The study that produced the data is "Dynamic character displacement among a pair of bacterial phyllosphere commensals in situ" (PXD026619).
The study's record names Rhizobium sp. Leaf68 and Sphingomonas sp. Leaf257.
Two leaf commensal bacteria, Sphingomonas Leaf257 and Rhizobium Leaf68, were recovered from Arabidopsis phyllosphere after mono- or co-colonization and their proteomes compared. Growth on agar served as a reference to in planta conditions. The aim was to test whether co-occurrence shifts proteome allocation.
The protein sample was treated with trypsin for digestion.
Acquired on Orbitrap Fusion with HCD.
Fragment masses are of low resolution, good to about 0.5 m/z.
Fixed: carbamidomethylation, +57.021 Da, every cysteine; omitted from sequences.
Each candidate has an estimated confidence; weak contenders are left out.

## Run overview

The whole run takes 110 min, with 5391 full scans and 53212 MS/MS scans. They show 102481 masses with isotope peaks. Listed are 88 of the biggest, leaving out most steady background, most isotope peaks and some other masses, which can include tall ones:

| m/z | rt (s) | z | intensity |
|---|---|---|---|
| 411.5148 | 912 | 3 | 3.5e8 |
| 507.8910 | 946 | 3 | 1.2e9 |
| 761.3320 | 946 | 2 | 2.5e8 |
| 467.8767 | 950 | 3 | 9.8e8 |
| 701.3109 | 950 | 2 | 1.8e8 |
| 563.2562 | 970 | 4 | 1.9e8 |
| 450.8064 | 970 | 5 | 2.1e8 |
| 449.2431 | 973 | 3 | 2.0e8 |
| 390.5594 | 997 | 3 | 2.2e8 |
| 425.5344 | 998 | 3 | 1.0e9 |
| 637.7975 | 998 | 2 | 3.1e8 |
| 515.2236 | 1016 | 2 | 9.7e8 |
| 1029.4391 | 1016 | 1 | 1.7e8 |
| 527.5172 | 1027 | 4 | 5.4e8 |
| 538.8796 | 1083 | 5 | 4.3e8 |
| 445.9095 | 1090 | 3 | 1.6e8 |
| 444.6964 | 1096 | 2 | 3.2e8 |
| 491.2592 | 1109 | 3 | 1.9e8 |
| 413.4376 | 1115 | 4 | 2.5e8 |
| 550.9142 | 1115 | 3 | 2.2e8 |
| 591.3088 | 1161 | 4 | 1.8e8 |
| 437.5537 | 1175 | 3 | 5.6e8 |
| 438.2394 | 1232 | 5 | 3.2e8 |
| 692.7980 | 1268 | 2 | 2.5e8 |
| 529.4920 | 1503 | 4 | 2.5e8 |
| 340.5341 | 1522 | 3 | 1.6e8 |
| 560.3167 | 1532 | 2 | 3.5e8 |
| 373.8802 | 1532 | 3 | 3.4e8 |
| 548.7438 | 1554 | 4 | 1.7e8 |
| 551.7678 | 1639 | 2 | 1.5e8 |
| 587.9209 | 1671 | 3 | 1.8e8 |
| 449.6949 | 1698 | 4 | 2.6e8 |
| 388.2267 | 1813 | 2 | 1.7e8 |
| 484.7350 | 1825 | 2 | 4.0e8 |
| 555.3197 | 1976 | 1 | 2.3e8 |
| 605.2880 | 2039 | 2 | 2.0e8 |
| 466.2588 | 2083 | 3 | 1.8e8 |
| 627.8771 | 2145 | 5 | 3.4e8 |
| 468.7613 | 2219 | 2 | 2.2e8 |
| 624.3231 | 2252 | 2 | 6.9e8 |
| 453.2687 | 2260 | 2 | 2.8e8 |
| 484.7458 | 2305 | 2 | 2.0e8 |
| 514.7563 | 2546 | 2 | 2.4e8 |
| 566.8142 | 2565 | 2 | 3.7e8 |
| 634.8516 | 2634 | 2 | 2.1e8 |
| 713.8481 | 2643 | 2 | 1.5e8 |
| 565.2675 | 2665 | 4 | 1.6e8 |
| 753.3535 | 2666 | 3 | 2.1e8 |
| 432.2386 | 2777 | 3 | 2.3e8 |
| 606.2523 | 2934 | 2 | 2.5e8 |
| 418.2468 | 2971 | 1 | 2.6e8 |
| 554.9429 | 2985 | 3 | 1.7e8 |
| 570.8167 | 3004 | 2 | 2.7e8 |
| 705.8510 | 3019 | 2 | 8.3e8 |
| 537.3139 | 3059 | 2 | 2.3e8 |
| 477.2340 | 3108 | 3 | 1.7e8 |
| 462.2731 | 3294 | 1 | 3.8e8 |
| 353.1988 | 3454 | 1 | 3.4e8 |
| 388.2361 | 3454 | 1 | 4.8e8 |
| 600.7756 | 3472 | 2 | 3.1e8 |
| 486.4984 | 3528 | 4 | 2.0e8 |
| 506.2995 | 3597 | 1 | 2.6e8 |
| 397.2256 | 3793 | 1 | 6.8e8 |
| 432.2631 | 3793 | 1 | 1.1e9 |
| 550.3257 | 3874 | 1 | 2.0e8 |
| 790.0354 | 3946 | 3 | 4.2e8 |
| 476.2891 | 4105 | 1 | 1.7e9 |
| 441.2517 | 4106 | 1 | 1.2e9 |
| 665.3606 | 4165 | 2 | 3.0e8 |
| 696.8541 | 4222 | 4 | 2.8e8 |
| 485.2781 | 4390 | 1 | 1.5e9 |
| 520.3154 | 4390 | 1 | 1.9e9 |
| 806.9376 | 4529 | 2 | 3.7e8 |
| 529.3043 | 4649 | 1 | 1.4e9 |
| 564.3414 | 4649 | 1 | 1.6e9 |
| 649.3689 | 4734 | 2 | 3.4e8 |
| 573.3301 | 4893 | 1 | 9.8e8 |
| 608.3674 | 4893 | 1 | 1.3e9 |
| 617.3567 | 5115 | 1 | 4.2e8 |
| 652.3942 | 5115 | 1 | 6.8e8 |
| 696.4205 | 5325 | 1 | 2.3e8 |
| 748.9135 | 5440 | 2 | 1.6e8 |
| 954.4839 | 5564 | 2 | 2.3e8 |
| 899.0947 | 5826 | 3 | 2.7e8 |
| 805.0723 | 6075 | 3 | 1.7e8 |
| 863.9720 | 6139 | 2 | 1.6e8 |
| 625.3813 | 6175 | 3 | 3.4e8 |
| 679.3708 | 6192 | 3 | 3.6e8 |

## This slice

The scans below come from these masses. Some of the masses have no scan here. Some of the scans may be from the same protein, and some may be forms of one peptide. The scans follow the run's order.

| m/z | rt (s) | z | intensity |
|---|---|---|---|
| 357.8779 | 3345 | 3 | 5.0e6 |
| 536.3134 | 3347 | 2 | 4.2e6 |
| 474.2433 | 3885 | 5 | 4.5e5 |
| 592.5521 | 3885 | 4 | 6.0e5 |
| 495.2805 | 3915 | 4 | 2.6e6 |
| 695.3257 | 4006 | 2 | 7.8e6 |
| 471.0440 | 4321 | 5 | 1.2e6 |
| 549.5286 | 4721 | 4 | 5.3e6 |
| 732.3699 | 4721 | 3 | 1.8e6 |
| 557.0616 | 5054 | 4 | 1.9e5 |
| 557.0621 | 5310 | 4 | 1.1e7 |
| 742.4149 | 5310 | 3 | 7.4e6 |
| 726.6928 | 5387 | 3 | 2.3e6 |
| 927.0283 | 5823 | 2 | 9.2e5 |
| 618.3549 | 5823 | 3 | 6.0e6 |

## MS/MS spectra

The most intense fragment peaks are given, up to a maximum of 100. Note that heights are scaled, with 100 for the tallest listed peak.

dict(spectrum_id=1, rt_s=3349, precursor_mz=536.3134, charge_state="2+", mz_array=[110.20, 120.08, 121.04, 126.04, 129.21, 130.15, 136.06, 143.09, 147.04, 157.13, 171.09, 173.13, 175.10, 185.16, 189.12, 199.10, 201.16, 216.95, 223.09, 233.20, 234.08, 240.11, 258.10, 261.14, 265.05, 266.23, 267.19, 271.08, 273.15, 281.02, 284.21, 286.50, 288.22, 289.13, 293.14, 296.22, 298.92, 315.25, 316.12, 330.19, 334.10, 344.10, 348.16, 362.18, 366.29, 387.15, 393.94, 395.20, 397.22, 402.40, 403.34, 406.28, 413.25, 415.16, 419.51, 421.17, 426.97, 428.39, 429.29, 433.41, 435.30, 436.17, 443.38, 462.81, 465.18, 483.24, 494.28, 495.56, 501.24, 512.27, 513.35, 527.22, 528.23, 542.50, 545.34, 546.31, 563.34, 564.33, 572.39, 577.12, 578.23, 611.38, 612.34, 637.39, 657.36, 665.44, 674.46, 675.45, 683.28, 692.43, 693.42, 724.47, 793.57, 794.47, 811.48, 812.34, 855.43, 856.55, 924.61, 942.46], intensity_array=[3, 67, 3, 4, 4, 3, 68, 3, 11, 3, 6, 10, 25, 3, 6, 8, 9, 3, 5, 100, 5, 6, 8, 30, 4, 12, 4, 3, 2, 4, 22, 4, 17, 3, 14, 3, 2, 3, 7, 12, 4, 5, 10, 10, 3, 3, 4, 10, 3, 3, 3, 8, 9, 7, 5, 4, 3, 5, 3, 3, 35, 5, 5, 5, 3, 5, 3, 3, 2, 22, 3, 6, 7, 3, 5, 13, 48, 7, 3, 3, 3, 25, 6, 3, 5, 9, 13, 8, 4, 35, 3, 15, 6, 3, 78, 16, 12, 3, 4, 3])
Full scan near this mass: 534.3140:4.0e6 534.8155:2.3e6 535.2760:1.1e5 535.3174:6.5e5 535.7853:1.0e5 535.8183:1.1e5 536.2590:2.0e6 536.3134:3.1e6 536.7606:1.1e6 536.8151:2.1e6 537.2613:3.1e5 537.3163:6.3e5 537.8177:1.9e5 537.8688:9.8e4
Likeliest peptide: FLSLVVEHK
Chance of being right: 0.99
Annotation: 147.04 (y1), 284.21 (y2), 413.25 (y3), 512.27 (y4), 611.38 (y5), 724.47 (y6), 811.48 (y7), 406.28 (y7^2+), 924.61 (y8), 261.14 (b2), 348.16 (b3), 266.23 (y2-18), 395.20 (y3-18), 494.28 (y4-18), 330.19 (b3-18), 233.20 (a2), 513.35 (y4 isotope), 612.34 (y5 isotope), 812.34 (y7 isotope)

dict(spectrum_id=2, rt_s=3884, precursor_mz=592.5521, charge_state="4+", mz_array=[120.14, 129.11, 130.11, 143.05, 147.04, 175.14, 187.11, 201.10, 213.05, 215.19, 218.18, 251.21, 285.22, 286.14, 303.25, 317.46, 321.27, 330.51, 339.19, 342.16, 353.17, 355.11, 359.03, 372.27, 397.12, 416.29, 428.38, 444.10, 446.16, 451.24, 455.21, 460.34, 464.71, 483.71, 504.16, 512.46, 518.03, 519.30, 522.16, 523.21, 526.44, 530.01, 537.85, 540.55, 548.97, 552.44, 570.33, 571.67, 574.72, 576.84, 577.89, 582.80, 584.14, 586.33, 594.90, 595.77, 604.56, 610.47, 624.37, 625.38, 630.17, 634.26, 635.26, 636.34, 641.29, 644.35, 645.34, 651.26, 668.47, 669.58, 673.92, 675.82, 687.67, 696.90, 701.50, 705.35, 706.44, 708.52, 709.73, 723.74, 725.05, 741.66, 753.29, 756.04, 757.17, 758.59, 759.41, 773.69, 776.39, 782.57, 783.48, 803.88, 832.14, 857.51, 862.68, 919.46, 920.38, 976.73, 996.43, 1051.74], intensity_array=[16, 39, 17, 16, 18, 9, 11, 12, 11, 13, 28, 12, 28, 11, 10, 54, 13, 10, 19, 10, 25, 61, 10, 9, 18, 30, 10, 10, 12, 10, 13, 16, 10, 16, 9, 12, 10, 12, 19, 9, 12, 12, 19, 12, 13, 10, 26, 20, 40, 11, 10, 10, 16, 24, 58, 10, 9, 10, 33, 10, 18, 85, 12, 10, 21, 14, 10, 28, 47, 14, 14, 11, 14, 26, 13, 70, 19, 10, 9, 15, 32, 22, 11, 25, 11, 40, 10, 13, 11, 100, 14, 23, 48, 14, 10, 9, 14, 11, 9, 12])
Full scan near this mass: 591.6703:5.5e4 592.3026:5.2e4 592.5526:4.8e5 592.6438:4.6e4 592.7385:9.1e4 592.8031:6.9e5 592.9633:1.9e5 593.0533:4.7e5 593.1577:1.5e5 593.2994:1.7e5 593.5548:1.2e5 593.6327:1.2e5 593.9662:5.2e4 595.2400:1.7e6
Likeliest peptide: RQSM[+15.9949]DAVDLFHGHVGGIDVVAK
Chance of being right: 0.99
Annotation: 218.18 (y2), 416.29 (y4), 644.35 (y6), 701.50 (y7), 758.59 (y8), 857.51 (y9), 526.44 (y11^2+), 594.90 (y12^2+), 668.47 (y13^2+), 725.05 (y14^2+), 782.57 (y15^2+), 832.14 (y16^2+), 285.22 (b2), 372.27 (b3), 519.30 (b4), 634.26 (b5), 705.35 (b6), 353.17 (b6^2+), 919.46 (b8), 460.34 (b8^2+), 756.04 (b13^2+), 862.68 (b16^2+), 976.73 (b18^2+), 129.11 (a1 or y1-18), 120.14 (imm F), 635.26 (b5 isotope), 706.44 (b6 isotope), 759.41 (y8 isotope)

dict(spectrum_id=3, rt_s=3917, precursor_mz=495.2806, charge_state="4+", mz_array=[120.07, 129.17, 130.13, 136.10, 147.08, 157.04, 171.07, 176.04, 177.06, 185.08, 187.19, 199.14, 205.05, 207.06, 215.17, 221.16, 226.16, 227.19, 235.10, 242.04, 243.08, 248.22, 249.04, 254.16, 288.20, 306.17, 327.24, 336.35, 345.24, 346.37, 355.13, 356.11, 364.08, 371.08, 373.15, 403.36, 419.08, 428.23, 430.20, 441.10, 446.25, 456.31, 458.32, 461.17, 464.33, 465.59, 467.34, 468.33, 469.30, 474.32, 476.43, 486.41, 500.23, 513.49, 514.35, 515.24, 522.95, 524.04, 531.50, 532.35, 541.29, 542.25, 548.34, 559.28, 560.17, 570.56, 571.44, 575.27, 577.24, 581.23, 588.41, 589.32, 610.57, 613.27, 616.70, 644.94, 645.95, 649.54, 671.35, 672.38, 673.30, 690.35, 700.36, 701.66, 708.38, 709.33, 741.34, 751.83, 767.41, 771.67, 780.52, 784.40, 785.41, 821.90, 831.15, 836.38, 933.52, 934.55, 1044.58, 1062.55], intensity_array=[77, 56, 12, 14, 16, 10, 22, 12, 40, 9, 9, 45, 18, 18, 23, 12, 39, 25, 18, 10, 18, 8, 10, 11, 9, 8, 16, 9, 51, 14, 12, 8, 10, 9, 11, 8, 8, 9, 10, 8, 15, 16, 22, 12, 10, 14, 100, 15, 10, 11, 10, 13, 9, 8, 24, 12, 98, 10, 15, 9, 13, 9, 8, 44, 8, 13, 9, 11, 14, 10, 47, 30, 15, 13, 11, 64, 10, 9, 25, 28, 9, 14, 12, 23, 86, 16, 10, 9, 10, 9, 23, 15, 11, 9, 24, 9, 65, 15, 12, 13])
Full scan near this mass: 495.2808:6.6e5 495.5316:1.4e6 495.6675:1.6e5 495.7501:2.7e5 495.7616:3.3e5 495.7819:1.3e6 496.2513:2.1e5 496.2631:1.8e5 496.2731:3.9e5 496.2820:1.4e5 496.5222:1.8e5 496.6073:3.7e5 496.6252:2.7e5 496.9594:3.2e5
Likeliest peptide: IGFTGTILIEPKPHEPTK
Chance of being right: 0.99
Annotation: 147.08 (y1), 248.22 (y2), 345.24 (y3), 474.32 (y4), 708.38 (y6), 836.38 (y7), 933.52 (y8), 467.34 (y8^2+), 1062.55 (y9), 588.41 (y10^2+), 644.94 (y11^2+), 701.66 (y12^2+), 780.52 (y14^2+), 831.15 (y15^2+), 171.07 (b2), 577.24 (b6), 129.17 (y1-18), 559.28 (b6-18), 672.38 (b7-18), 522.95 (y9-18^2+ or b10^2+), 690.35 (b7 or y6-18), 120.07 (imm F), 560.17 (b6-18 isotope), 673.30 (b7-18 isotope), 709.33 (y6 isotope), 934.55 (y8 isotope)

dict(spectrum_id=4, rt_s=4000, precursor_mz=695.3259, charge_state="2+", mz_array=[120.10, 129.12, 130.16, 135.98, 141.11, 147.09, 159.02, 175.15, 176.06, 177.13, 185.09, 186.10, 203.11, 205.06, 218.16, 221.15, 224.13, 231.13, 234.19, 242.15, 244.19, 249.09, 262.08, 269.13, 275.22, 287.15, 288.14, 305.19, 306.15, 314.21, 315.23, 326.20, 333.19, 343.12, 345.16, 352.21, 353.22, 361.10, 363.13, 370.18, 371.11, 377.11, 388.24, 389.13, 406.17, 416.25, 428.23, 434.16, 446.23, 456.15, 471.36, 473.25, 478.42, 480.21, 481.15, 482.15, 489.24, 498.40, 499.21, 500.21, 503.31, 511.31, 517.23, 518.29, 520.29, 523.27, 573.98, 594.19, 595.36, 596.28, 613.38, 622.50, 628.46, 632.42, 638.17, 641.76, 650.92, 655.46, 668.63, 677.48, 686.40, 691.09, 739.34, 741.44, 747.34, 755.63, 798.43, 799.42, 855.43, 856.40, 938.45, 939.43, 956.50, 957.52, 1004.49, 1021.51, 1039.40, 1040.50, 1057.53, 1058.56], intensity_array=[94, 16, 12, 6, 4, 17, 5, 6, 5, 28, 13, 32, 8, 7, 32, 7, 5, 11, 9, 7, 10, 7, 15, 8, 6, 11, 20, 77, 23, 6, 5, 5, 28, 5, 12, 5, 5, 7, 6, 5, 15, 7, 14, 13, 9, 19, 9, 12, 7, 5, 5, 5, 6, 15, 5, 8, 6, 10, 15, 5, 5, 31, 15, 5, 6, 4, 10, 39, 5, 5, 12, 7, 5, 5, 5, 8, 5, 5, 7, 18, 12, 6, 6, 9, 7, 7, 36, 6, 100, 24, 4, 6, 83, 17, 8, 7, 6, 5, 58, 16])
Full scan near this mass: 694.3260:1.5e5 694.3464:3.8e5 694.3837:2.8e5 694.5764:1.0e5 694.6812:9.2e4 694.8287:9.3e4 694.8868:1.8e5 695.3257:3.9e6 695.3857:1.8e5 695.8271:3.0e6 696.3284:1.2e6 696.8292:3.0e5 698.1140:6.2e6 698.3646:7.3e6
Likeliest peptide: AGGFTTGGFNFDAK
Chance of being right: 0.99
Annotation: 147.09 (y1), 218.16 (y2), 480.21 (y4), 594.19 (y5), 741.44 (y6), 798.43 (y7), 855.43 (y8), 428.23 (y8^2+), 956.50 (y9), 1057.53 (y10), 129.12 (b2), 186.10 (b3), 434.16 (b5), 938.45 (y9-18), 939.43 (y9-17), 416.25 (b5-18), 517.23 (b6-18), 305.19 (a4), 406.17 (a5), 333.19 (b4 or y3), 686.40 (precursor-18^2+), 120.10 (imm F), 481.15 (y4 isotope), 595.36 (y5 isotope), 799.42 (y7 isotope), 856.40 (y8 isotope), 957.52 (y9 isotope), 1058.56 (y10 isotope)

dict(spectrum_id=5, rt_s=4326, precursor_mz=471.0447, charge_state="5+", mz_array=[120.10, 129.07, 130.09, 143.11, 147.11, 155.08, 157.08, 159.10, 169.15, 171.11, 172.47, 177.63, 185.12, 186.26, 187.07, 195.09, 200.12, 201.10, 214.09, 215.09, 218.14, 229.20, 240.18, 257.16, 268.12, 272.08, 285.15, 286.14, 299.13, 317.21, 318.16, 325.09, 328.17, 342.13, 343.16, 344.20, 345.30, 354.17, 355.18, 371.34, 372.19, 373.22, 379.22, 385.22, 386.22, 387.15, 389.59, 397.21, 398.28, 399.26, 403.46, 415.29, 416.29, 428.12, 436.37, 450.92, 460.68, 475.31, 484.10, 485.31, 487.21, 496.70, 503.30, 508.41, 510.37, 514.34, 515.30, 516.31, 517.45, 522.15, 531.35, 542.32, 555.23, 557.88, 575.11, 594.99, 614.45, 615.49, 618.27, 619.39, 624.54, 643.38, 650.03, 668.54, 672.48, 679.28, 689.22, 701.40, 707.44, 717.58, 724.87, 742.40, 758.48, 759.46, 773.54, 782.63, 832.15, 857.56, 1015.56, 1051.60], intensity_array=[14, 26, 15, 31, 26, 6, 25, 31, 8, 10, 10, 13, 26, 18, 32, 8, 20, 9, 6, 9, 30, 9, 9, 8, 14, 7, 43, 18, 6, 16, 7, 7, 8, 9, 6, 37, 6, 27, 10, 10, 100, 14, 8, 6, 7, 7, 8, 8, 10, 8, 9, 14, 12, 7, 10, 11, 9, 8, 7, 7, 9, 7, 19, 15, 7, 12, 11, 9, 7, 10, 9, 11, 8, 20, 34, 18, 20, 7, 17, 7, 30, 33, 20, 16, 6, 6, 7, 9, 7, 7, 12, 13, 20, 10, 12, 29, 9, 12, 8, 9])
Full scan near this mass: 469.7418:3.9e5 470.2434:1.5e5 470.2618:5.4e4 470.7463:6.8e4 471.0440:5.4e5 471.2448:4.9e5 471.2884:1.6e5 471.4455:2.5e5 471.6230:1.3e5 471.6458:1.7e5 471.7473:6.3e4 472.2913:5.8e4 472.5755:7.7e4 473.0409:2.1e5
Compared with scan 2, this peptide measures about 15.99 Da lighter. The peaks in common include scan 2's y7, y8, y9, y12^2+, y13^2+, y14^2+, y15^2+ and y16^2+. Moved by the same mass: scan 2's b4 to 503.30, b5 to 618.27, b6 to 689.22.
Likeliest peptide: RQSMDAVDLFHGHVGGIDVVAK
Chance of being right: 0.99
Annotation: 147.11 (y1), 218.14 (y2), 317.21 (y3), 159.10 (y3^2+), 416.29 (y4), 531.35 (y5), 701.40 (y7), 758.48 (y8), 857.56 (y9), 1051.60 (y11), 594.99 (y12^2+), 668.54 (y13^2+), 724.87 (y14^2+), 782.63 (y15^2+), 832.15 (y16^2+), 285.15 (b2), 143.11 (b2^2+), 372.19 (b3), 187.07 (b3^2+), 503.30 (b4), 618.27 (b5), 689.22 (b6), 200.12 (y2-18), 299.13 (y3-18), 398.28 (y4-18), 268.12 (b2-17), 354.17 (b3-18), 257.16 (a2), 344.20 (a3), 129.07 (a1 or y1-18), 120.10 (imm F), 373.22 (b3 isotope), 619.39 (b5 isotope), 759.46 (y8 isotope)

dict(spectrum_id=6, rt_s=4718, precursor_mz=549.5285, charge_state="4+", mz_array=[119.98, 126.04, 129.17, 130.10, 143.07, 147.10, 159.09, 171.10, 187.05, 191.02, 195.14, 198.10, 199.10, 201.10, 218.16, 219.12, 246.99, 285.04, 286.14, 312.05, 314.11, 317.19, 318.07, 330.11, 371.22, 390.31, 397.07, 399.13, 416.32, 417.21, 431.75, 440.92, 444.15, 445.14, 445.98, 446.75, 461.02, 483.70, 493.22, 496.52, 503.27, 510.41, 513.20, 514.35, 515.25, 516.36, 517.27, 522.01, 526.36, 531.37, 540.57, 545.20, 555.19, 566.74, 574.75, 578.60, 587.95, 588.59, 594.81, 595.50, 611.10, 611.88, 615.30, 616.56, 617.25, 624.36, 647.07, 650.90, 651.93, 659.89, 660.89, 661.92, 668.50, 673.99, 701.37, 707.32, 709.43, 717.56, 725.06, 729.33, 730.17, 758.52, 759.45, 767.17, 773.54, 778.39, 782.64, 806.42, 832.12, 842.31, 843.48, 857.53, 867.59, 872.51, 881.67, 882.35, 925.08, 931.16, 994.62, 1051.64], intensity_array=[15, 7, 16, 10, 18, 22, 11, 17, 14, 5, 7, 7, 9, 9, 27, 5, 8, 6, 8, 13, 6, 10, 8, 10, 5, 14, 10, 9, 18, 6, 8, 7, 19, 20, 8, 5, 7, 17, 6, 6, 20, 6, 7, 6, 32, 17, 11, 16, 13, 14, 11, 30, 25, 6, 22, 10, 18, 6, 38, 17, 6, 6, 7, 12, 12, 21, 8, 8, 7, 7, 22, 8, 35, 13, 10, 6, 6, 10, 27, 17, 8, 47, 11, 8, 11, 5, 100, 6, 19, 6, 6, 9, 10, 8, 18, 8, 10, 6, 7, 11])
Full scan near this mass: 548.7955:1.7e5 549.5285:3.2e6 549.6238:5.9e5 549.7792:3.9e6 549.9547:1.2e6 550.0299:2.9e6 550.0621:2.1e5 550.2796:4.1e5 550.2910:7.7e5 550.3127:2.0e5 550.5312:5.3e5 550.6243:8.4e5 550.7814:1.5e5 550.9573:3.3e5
Against scan 5, this peptide measures about 156.10 Da lighter. Shared peaks include scan 5's y8, y9, y11, y12^2+, y13^2+, y14^2+, y15^2+ and y16^2+.
Likeliest peptide: QSMDAVDLFHGHVGGIDVVAK
Chance of being right: 0.99
Annotation: 147.10 (y1), 218.16 (y2), 317.19 (y3), 416.32 (y4), 531.37 (y5), 701.37 (y7), 758.52 (y8), 857.53 (y9), 994.62 (y10), 1051.64 (y11), 526.36 (y11^2+), 594.81 (y12^2+), 668.50 (y13^2+), 725.06 (y14^2+), 782.64 (y15^2+), 832.12 (y16^2+), 867.59 (y17^2+), 925.08 (y18^2+), 129.17 (y1-18), 201.10 (y2-17), 198.10 (b2-18), 199.10 (b2-17), 330.11 (b3-17), 444.15 (b4-18), 445.14 (b4-17), 515.25 (b5-18), 615.30 (b6-17), 729.33 (b7-18), 842.31 (b8-18), 660.89 (y19^3+ or b12-18^2+), 545.20 (precursor-18^4+), 119.98 (imm F), 417.21 (y4 isotope), 730.17 (b7-18 isotope), 759.45 (y8 isotope)

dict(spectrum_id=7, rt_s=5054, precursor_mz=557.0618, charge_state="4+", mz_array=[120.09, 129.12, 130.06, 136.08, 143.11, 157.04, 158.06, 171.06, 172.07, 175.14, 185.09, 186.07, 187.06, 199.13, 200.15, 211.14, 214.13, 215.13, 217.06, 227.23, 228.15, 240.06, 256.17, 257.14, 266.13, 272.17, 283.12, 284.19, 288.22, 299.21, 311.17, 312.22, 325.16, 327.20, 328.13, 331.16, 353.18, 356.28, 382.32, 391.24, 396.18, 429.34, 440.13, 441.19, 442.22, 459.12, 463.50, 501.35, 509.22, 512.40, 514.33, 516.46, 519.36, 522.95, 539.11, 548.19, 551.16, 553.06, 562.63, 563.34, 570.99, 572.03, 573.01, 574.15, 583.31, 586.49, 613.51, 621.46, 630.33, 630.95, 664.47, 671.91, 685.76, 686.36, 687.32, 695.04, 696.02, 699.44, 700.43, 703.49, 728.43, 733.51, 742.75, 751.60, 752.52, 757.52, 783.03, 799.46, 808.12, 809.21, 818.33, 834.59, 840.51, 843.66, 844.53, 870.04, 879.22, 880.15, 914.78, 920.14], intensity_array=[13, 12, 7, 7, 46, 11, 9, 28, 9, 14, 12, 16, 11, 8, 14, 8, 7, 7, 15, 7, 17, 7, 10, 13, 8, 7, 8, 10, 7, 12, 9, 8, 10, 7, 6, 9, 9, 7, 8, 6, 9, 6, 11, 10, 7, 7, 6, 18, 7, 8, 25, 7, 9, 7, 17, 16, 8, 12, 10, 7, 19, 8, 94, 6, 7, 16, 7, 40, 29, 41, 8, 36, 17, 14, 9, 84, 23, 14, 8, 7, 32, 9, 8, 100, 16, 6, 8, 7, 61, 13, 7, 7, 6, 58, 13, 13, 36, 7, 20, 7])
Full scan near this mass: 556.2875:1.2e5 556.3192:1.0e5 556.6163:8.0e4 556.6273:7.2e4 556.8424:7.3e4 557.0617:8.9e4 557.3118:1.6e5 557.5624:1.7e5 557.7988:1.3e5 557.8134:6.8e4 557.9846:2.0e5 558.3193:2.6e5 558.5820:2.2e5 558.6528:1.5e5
Likeliest peptide: GLLNAAALIEDGRLDAIKSER
Chance of being right: 0.99
Annotation: 175.14 (y1), 391.24 (y3), 519.36 (y4), 703.49 (y6), 818.33 (y7), 573.01 (y10^2+), 630.33 (y11^2+), 695.04 (y12^2+), 751.60 (y13^2+), 808.12 (y14^2+), 843.66 (y15^2+), 879.22 (y16^2+), 914.78 (y17^2+), 171.06 (b2), 284.19 (b3), 266.13 (b3-18), 143.11 (a2), 256.17 (a3), 501.35 (y4-18 or y13^3+)

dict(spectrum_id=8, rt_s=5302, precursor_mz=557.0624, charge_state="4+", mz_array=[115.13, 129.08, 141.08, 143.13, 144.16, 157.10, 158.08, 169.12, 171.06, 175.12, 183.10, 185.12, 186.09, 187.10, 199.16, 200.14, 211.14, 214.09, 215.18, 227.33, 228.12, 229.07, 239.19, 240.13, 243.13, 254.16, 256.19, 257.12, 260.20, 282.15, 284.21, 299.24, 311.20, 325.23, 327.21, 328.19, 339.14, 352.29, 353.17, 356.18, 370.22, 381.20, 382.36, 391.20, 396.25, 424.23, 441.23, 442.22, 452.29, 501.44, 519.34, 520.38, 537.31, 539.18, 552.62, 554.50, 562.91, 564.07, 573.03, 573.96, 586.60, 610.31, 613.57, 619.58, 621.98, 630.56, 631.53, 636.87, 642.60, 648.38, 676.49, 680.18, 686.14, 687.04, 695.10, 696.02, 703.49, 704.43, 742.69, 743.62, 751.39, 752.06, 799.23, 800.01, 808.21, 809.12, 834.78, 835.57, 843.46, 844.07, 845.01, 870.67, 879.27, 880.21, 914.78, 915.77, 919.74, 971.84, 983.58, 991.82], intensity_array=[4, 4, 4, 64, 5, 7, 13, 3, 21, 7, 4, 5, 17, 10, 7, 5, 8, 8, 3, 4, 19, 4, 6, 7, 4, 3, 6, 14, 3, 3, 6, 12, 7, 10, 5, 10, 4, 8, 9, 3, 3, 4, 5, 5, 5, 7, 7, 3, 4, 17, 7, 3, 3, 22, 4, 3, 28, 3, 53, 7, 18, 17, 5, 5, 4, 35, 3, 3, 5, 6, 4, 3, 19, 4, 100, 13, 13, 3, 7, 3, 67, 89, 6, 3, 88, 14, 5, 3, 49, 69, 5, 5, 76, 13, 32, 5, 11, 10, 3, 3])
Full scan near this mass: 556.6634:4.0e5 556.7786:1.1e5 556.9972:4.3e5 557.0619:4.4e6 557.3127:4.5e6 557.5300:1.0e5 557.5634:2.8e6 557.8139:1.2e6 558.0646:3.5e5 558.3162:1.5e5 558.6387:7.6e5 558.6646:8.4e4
Same precursor as scan 7, but 4 min later. Shared peaks include scan 7's y10^2+, y11^2+, y12^2+, y13^2+, y14^2+, y15^2+, y16^2+ and y17^2+.
Likeliest peptide: GLLNAAALIEDGRLDAIKSER
Chance of being right: 0.99
Annotation: 175.12 (y1), 391.20 (y3), 519.34 (y4), 703.49 (y6), 573.03 (y10^2+), 630.56 (y11^2+), 695.10 (y12^2+), 751.39 (y13^2+), 808.21 (y14^2+), 539.18 (y14^3+), 843.46 (y15^2+), 562.91 (y15^3+), 879.27 (y16^2+), 586.60 (y16^3+), 914.78 (y17^2+), 610.31 (y17^3+), 971.84 (y18^2+), 171.06 (b2), 284.21 (b3), 158.08 (y1-17), 143.13 (a2), 256.19 (a3), 501.44 (y13^3+ or y4-18), 520.38 (y4 isotope)

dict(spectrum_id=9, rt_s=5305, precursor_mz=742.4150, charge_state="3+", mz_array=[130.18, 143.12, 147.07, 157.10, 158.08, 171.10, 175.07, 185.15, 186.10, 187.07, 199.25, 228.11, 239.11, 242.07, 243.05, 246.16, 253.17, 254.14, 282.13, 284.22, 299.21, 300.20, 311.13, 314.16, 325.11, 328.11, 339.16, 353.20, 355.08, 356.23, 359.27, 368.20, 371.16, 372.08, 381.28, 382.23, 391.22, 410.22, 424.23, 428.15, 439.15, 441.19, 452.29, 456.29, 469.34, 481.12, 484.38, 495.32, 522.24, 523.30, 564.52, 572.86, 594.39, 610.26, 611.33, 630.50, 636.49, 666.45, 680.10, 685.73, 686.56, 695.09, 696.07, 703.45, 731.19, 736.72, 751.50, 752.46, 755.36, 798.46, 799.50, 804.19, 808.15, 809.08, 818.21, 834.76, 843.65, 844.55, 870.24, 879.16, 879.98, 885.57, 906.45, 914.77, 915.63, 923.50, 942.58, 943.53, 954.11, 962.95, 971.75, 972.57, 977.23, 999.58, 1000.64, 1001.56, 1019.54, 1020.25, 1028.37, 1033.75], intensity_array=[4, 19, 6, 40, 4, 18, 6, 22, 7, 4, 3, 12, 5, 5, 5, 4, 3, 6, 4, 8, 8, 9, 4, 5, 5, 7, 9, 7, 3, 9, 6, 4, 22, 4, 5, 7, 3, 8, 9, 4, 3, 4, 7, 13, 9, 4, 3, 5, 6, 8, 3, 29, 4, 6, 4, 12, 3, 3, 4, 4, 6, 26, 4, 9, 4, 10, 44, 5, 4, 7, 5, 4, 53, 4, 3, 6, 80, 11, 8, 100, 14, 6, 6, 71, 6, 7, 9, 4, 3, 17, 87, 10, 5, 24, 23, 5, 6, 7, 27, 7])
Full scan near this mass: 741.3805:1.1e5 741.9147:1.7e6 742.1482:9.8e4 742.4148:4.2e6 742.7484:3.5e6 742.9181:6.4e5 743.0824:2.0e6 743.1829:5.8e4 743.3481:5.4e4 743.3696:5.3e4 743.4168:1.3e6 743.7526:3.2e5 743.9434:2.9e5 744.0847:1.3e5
The same neutral mass as scan 8, at another charge and at about the same time. Recurring here: scan 8's y11^2+, y12^2+, y13^2+, y14^2+, y15^2+, y16^2+, y17^2+ and y18^2+.
Likeliest peptide: GLLNAAALIEDGRLDAIKSER
Chance of being right: 0.99
Annotation: 175.07 (y1), 391.22 (y3), 703.45 (y6), 572.86 (y10^2+), 630.50 (y11^2+), 695.09 (y12^2+), 751.50 (y13^2+), 808.15 (y14^2+), 843.65 (y15^2+), 879.16 (y16^2+), 914.77 (y17^2+), 971.75 (y18^2+), 1028.37 (y19^2+), 171.10 (b2), 284.22 (b3), 469.34 (b5), 157.10 (y1-18), 143.12 (a2), 736.72 (precursor-18^3+)

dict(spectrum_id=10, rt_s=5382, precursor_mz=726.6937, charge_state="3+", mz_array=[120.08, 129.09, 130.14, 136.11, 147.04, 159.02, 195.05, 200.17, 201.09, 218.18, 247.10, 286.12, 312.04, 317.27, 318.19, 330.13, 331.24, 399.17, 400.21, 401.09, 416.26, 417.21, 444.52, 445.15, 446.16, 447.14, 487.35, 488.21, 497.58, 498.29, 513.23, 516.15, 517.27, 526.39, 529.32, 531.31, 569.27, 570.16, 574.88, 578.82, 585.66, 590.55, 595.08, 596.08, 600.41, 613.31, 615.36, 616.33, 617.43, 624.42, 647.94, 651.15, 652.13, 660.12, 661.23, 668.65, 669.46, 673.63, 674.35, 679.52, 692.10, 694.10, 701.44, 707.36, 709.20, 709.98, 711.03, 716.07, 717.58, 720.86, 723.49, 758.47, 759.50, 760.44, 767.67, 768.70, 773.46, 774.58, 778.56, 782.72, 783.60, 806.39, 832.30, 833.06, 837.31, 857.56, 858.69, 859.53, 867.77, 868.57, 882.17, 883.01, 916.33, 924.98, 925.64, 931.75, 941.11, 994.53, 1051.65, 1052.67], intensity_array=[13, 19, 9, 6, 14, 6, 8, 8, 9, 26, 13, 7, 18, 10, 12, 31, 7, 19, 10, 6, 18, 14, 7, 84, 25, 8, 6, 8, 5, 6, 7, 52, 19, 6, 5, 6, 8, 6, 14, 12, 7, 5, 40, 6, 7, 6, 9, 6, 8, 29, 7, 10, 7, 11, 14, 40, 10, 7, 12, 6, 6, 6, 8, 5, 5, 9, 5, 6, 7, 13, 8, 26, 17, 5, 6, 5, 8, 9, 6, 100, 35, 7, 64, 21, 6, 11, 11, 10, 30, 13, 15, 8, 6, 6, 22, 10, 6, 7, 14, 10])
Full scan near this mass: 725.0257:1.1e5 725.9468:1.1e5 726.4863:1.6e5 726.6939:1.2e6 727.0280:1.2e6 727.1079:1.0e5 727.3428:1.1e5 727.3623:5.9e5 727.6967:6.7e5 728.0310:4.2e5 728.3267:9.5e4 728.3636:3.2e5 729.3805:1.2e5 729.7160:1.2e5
Against scan 6, the neutral mass is about 17.03 Da lighter. The peaks in common include scan 6's y11, y11^2+, y12^2+, y13^2+, y15^2+, y16^2+, y17^2+ and y18^2+.
Likeliest peptide: [-17.0265]-QSMDAVDLFHGHVGGIDVVAK
Chance of being right: 0.99
Annotation: 147.04 (y1), 218.18 (y2), 317.27 (y3), 416.26 (y4), 531.31 (y5), 701.44 (y7), 758.47 (y8), 857.56 (y9), 994.53 (y10), 1051.65 (y11), 526.39 (y11^2+), 595.08 (y12^2+), 668.65 (y13^2+), 782.72 (y15^2+), 832.30 (y16^2+), 867.77 (y17^2+), 578.82 (y17^3+), 924.98 (y18^2+), 330.13 (b3), 445.15 (b4), 516.15 (b5), 661.23 (b12^2+), 882.17 (b17^2+), 931.75 (b18^2+), 129.09 (y1-18), 200.17 (y2-18), 201.09 (y2-17), 312.04 (b3-18), 720.86 (precursor-18^3+), 120.08 (imm F), 446.16 (b4 isotope), 517.27 (b5 isotope), 1052.67 (y11 isotope)

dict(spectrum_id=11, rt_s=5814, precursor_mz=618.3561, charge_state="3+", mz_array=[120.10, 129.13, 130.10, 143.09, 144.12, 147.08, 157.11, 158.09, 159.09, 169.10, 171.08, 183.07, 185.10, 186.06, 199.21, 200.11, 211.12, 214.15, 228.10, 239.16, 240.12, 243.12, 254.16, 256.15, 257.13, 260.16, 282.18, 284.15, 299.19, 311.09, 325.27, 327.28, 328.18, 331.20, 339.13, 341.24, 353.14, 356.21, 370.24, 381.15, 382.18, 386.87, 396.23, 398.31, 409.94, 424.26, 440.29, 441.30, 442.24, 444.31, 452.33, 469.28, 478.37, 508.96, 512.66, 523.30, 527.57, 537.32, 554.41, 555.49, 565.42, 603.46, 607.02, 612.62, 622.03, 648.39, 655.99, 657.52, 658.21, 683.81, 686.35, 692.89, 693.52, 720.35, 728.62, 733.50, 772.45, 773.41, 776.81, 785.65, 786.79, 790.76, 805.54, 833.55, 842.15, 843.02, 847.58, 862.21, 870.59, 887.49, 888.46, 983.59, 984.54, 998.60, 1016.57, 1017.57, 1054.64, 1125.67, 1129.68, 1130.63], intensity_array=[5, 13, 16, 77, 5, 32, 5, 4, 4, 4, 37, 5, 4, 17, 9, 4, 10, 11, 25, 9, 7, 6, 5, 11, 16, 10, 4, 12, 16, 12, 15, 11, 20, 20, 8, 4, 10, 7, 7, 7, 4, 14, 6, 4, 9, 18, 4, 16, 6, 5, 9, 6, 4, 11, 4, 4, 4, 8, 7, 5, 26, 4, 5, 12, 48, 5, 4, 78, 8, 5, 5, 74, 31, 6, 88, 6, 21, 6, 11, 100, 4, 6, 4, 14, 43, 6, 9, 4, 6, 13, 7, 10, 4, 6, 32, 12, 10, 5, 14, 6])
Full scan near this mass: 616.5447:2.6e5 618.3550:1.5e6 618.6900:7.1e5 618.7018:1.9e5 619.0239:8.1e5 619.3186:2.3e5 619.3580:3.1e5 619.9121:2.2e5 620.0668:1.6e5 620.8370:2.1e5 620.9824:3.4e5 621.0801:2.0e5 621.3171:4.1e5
Against scan 7, the neutral mass is about 372.17 Da lighter. Shared peaks include scan 7's b2 and b3. Moved by the same mass, divided by the ion's charge: scan 7's y4 to 147.08 (y1 here), y6 to 331.20 (y3 here), y10^2+ to 386.87 (y7^2+ here), y12^2+ to 508.96 (y9^2+ here), y13^2+ to 565.42 (y10^2+ here).
Likeliest peptide: GLLNAAALIEDGRLDAIK
Chance of being right: 0.99
Annotation: 147.08 (y1), 260.16 (y2), 331.20 (y3), 772.45 (y7), 386.87 (y7^2+), 887.49 (y8), 1016.57 (y9), 508.96 (y9^2+), 1129.68 (y10), 565.42 (y10^2+), 622.03 (y11^2+), 657.52 (y12^2+), 692.89 (y13^2+), 728.62 (y14^2+), 785.65 (y15^2+), 842.15 (y16^2+), 171.08 (b2), 284.15 (b3), 398.31 (b4), 469.28 (b5), 129.13 (y1-18), 130.10 (y1-17), 243.12 (y2-17), 381.15 (b4-17), 452.33 (b5-17), 523.30 (b6-17), 143.09 (a2), 256.15 (a3), 370.24 (a4), 441.30 (a5), 612.62 (precursor-18^3+), 773.41 (y7 isotope), 888.46 (y8 isotope), 1017.57 (y9 isotope), 1130.63 (y10 isotope)

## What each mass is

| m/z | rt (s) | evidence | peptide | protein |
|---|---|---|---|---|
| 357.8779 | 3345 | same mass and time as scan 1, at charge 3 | FLSLVVEHK | xylA |
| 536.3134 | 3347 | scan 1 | FLSLVVEHK | xylA |
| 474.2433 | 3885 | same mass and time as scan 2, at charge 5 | RQSM[+15.9949]DAVDLFHGHVGGIDVVAK | xylA |
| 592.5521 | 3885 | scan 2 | RQSM[+15.9949]DAVDLFHGHVGGIDVVAK | xylA |
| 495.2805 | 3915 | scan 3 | IGFTGTILIEPKPHEPTK | xylA |
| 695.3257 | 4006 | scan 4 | AGGFTTGGFNFDAK | xylA |
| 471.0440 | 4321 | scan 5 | RQSMDAVDLFHGHVGGIDVVAK | xylA |
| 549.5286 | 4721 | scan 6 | QSMDAVDLFHGHVGGIDVVAK | xylA |
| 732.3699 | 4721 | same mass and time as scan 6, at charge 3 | QSMDAVDLFHGHVGGIDVVAK | xylA |
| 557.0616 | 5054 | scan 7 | GLLNAAALIEDGRLDAIKSER | xylA |
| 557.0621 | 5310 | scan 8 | GLLNAAALIEDGRLDAIKSER | xylA |
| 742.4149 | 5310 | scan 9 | GLLNAAALIEDGRLDAIKSER | xylA |
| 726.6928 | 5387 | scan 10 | [-17.0265]-QSMDAVDLFHGHVGGIDVVAK | xylA |
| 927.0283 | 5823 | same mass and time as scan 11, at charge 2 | GLLNAAALIEDGRLDAIK | xylA |
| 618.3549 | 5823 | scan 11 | GLLNAAALIEDGRLDAIK | xylA |

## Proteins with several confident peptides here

- Scans 1, 2, 3, 4, 5, 6, 7, 8, 9, 10 and 11: 7 peptides of Xylose isomerase (xylA, A0A147I3X3, Sphingomonas sanguinis). These scans cover residues 213-221, 224-241, 329-342 and 345-387 of its 440 residues.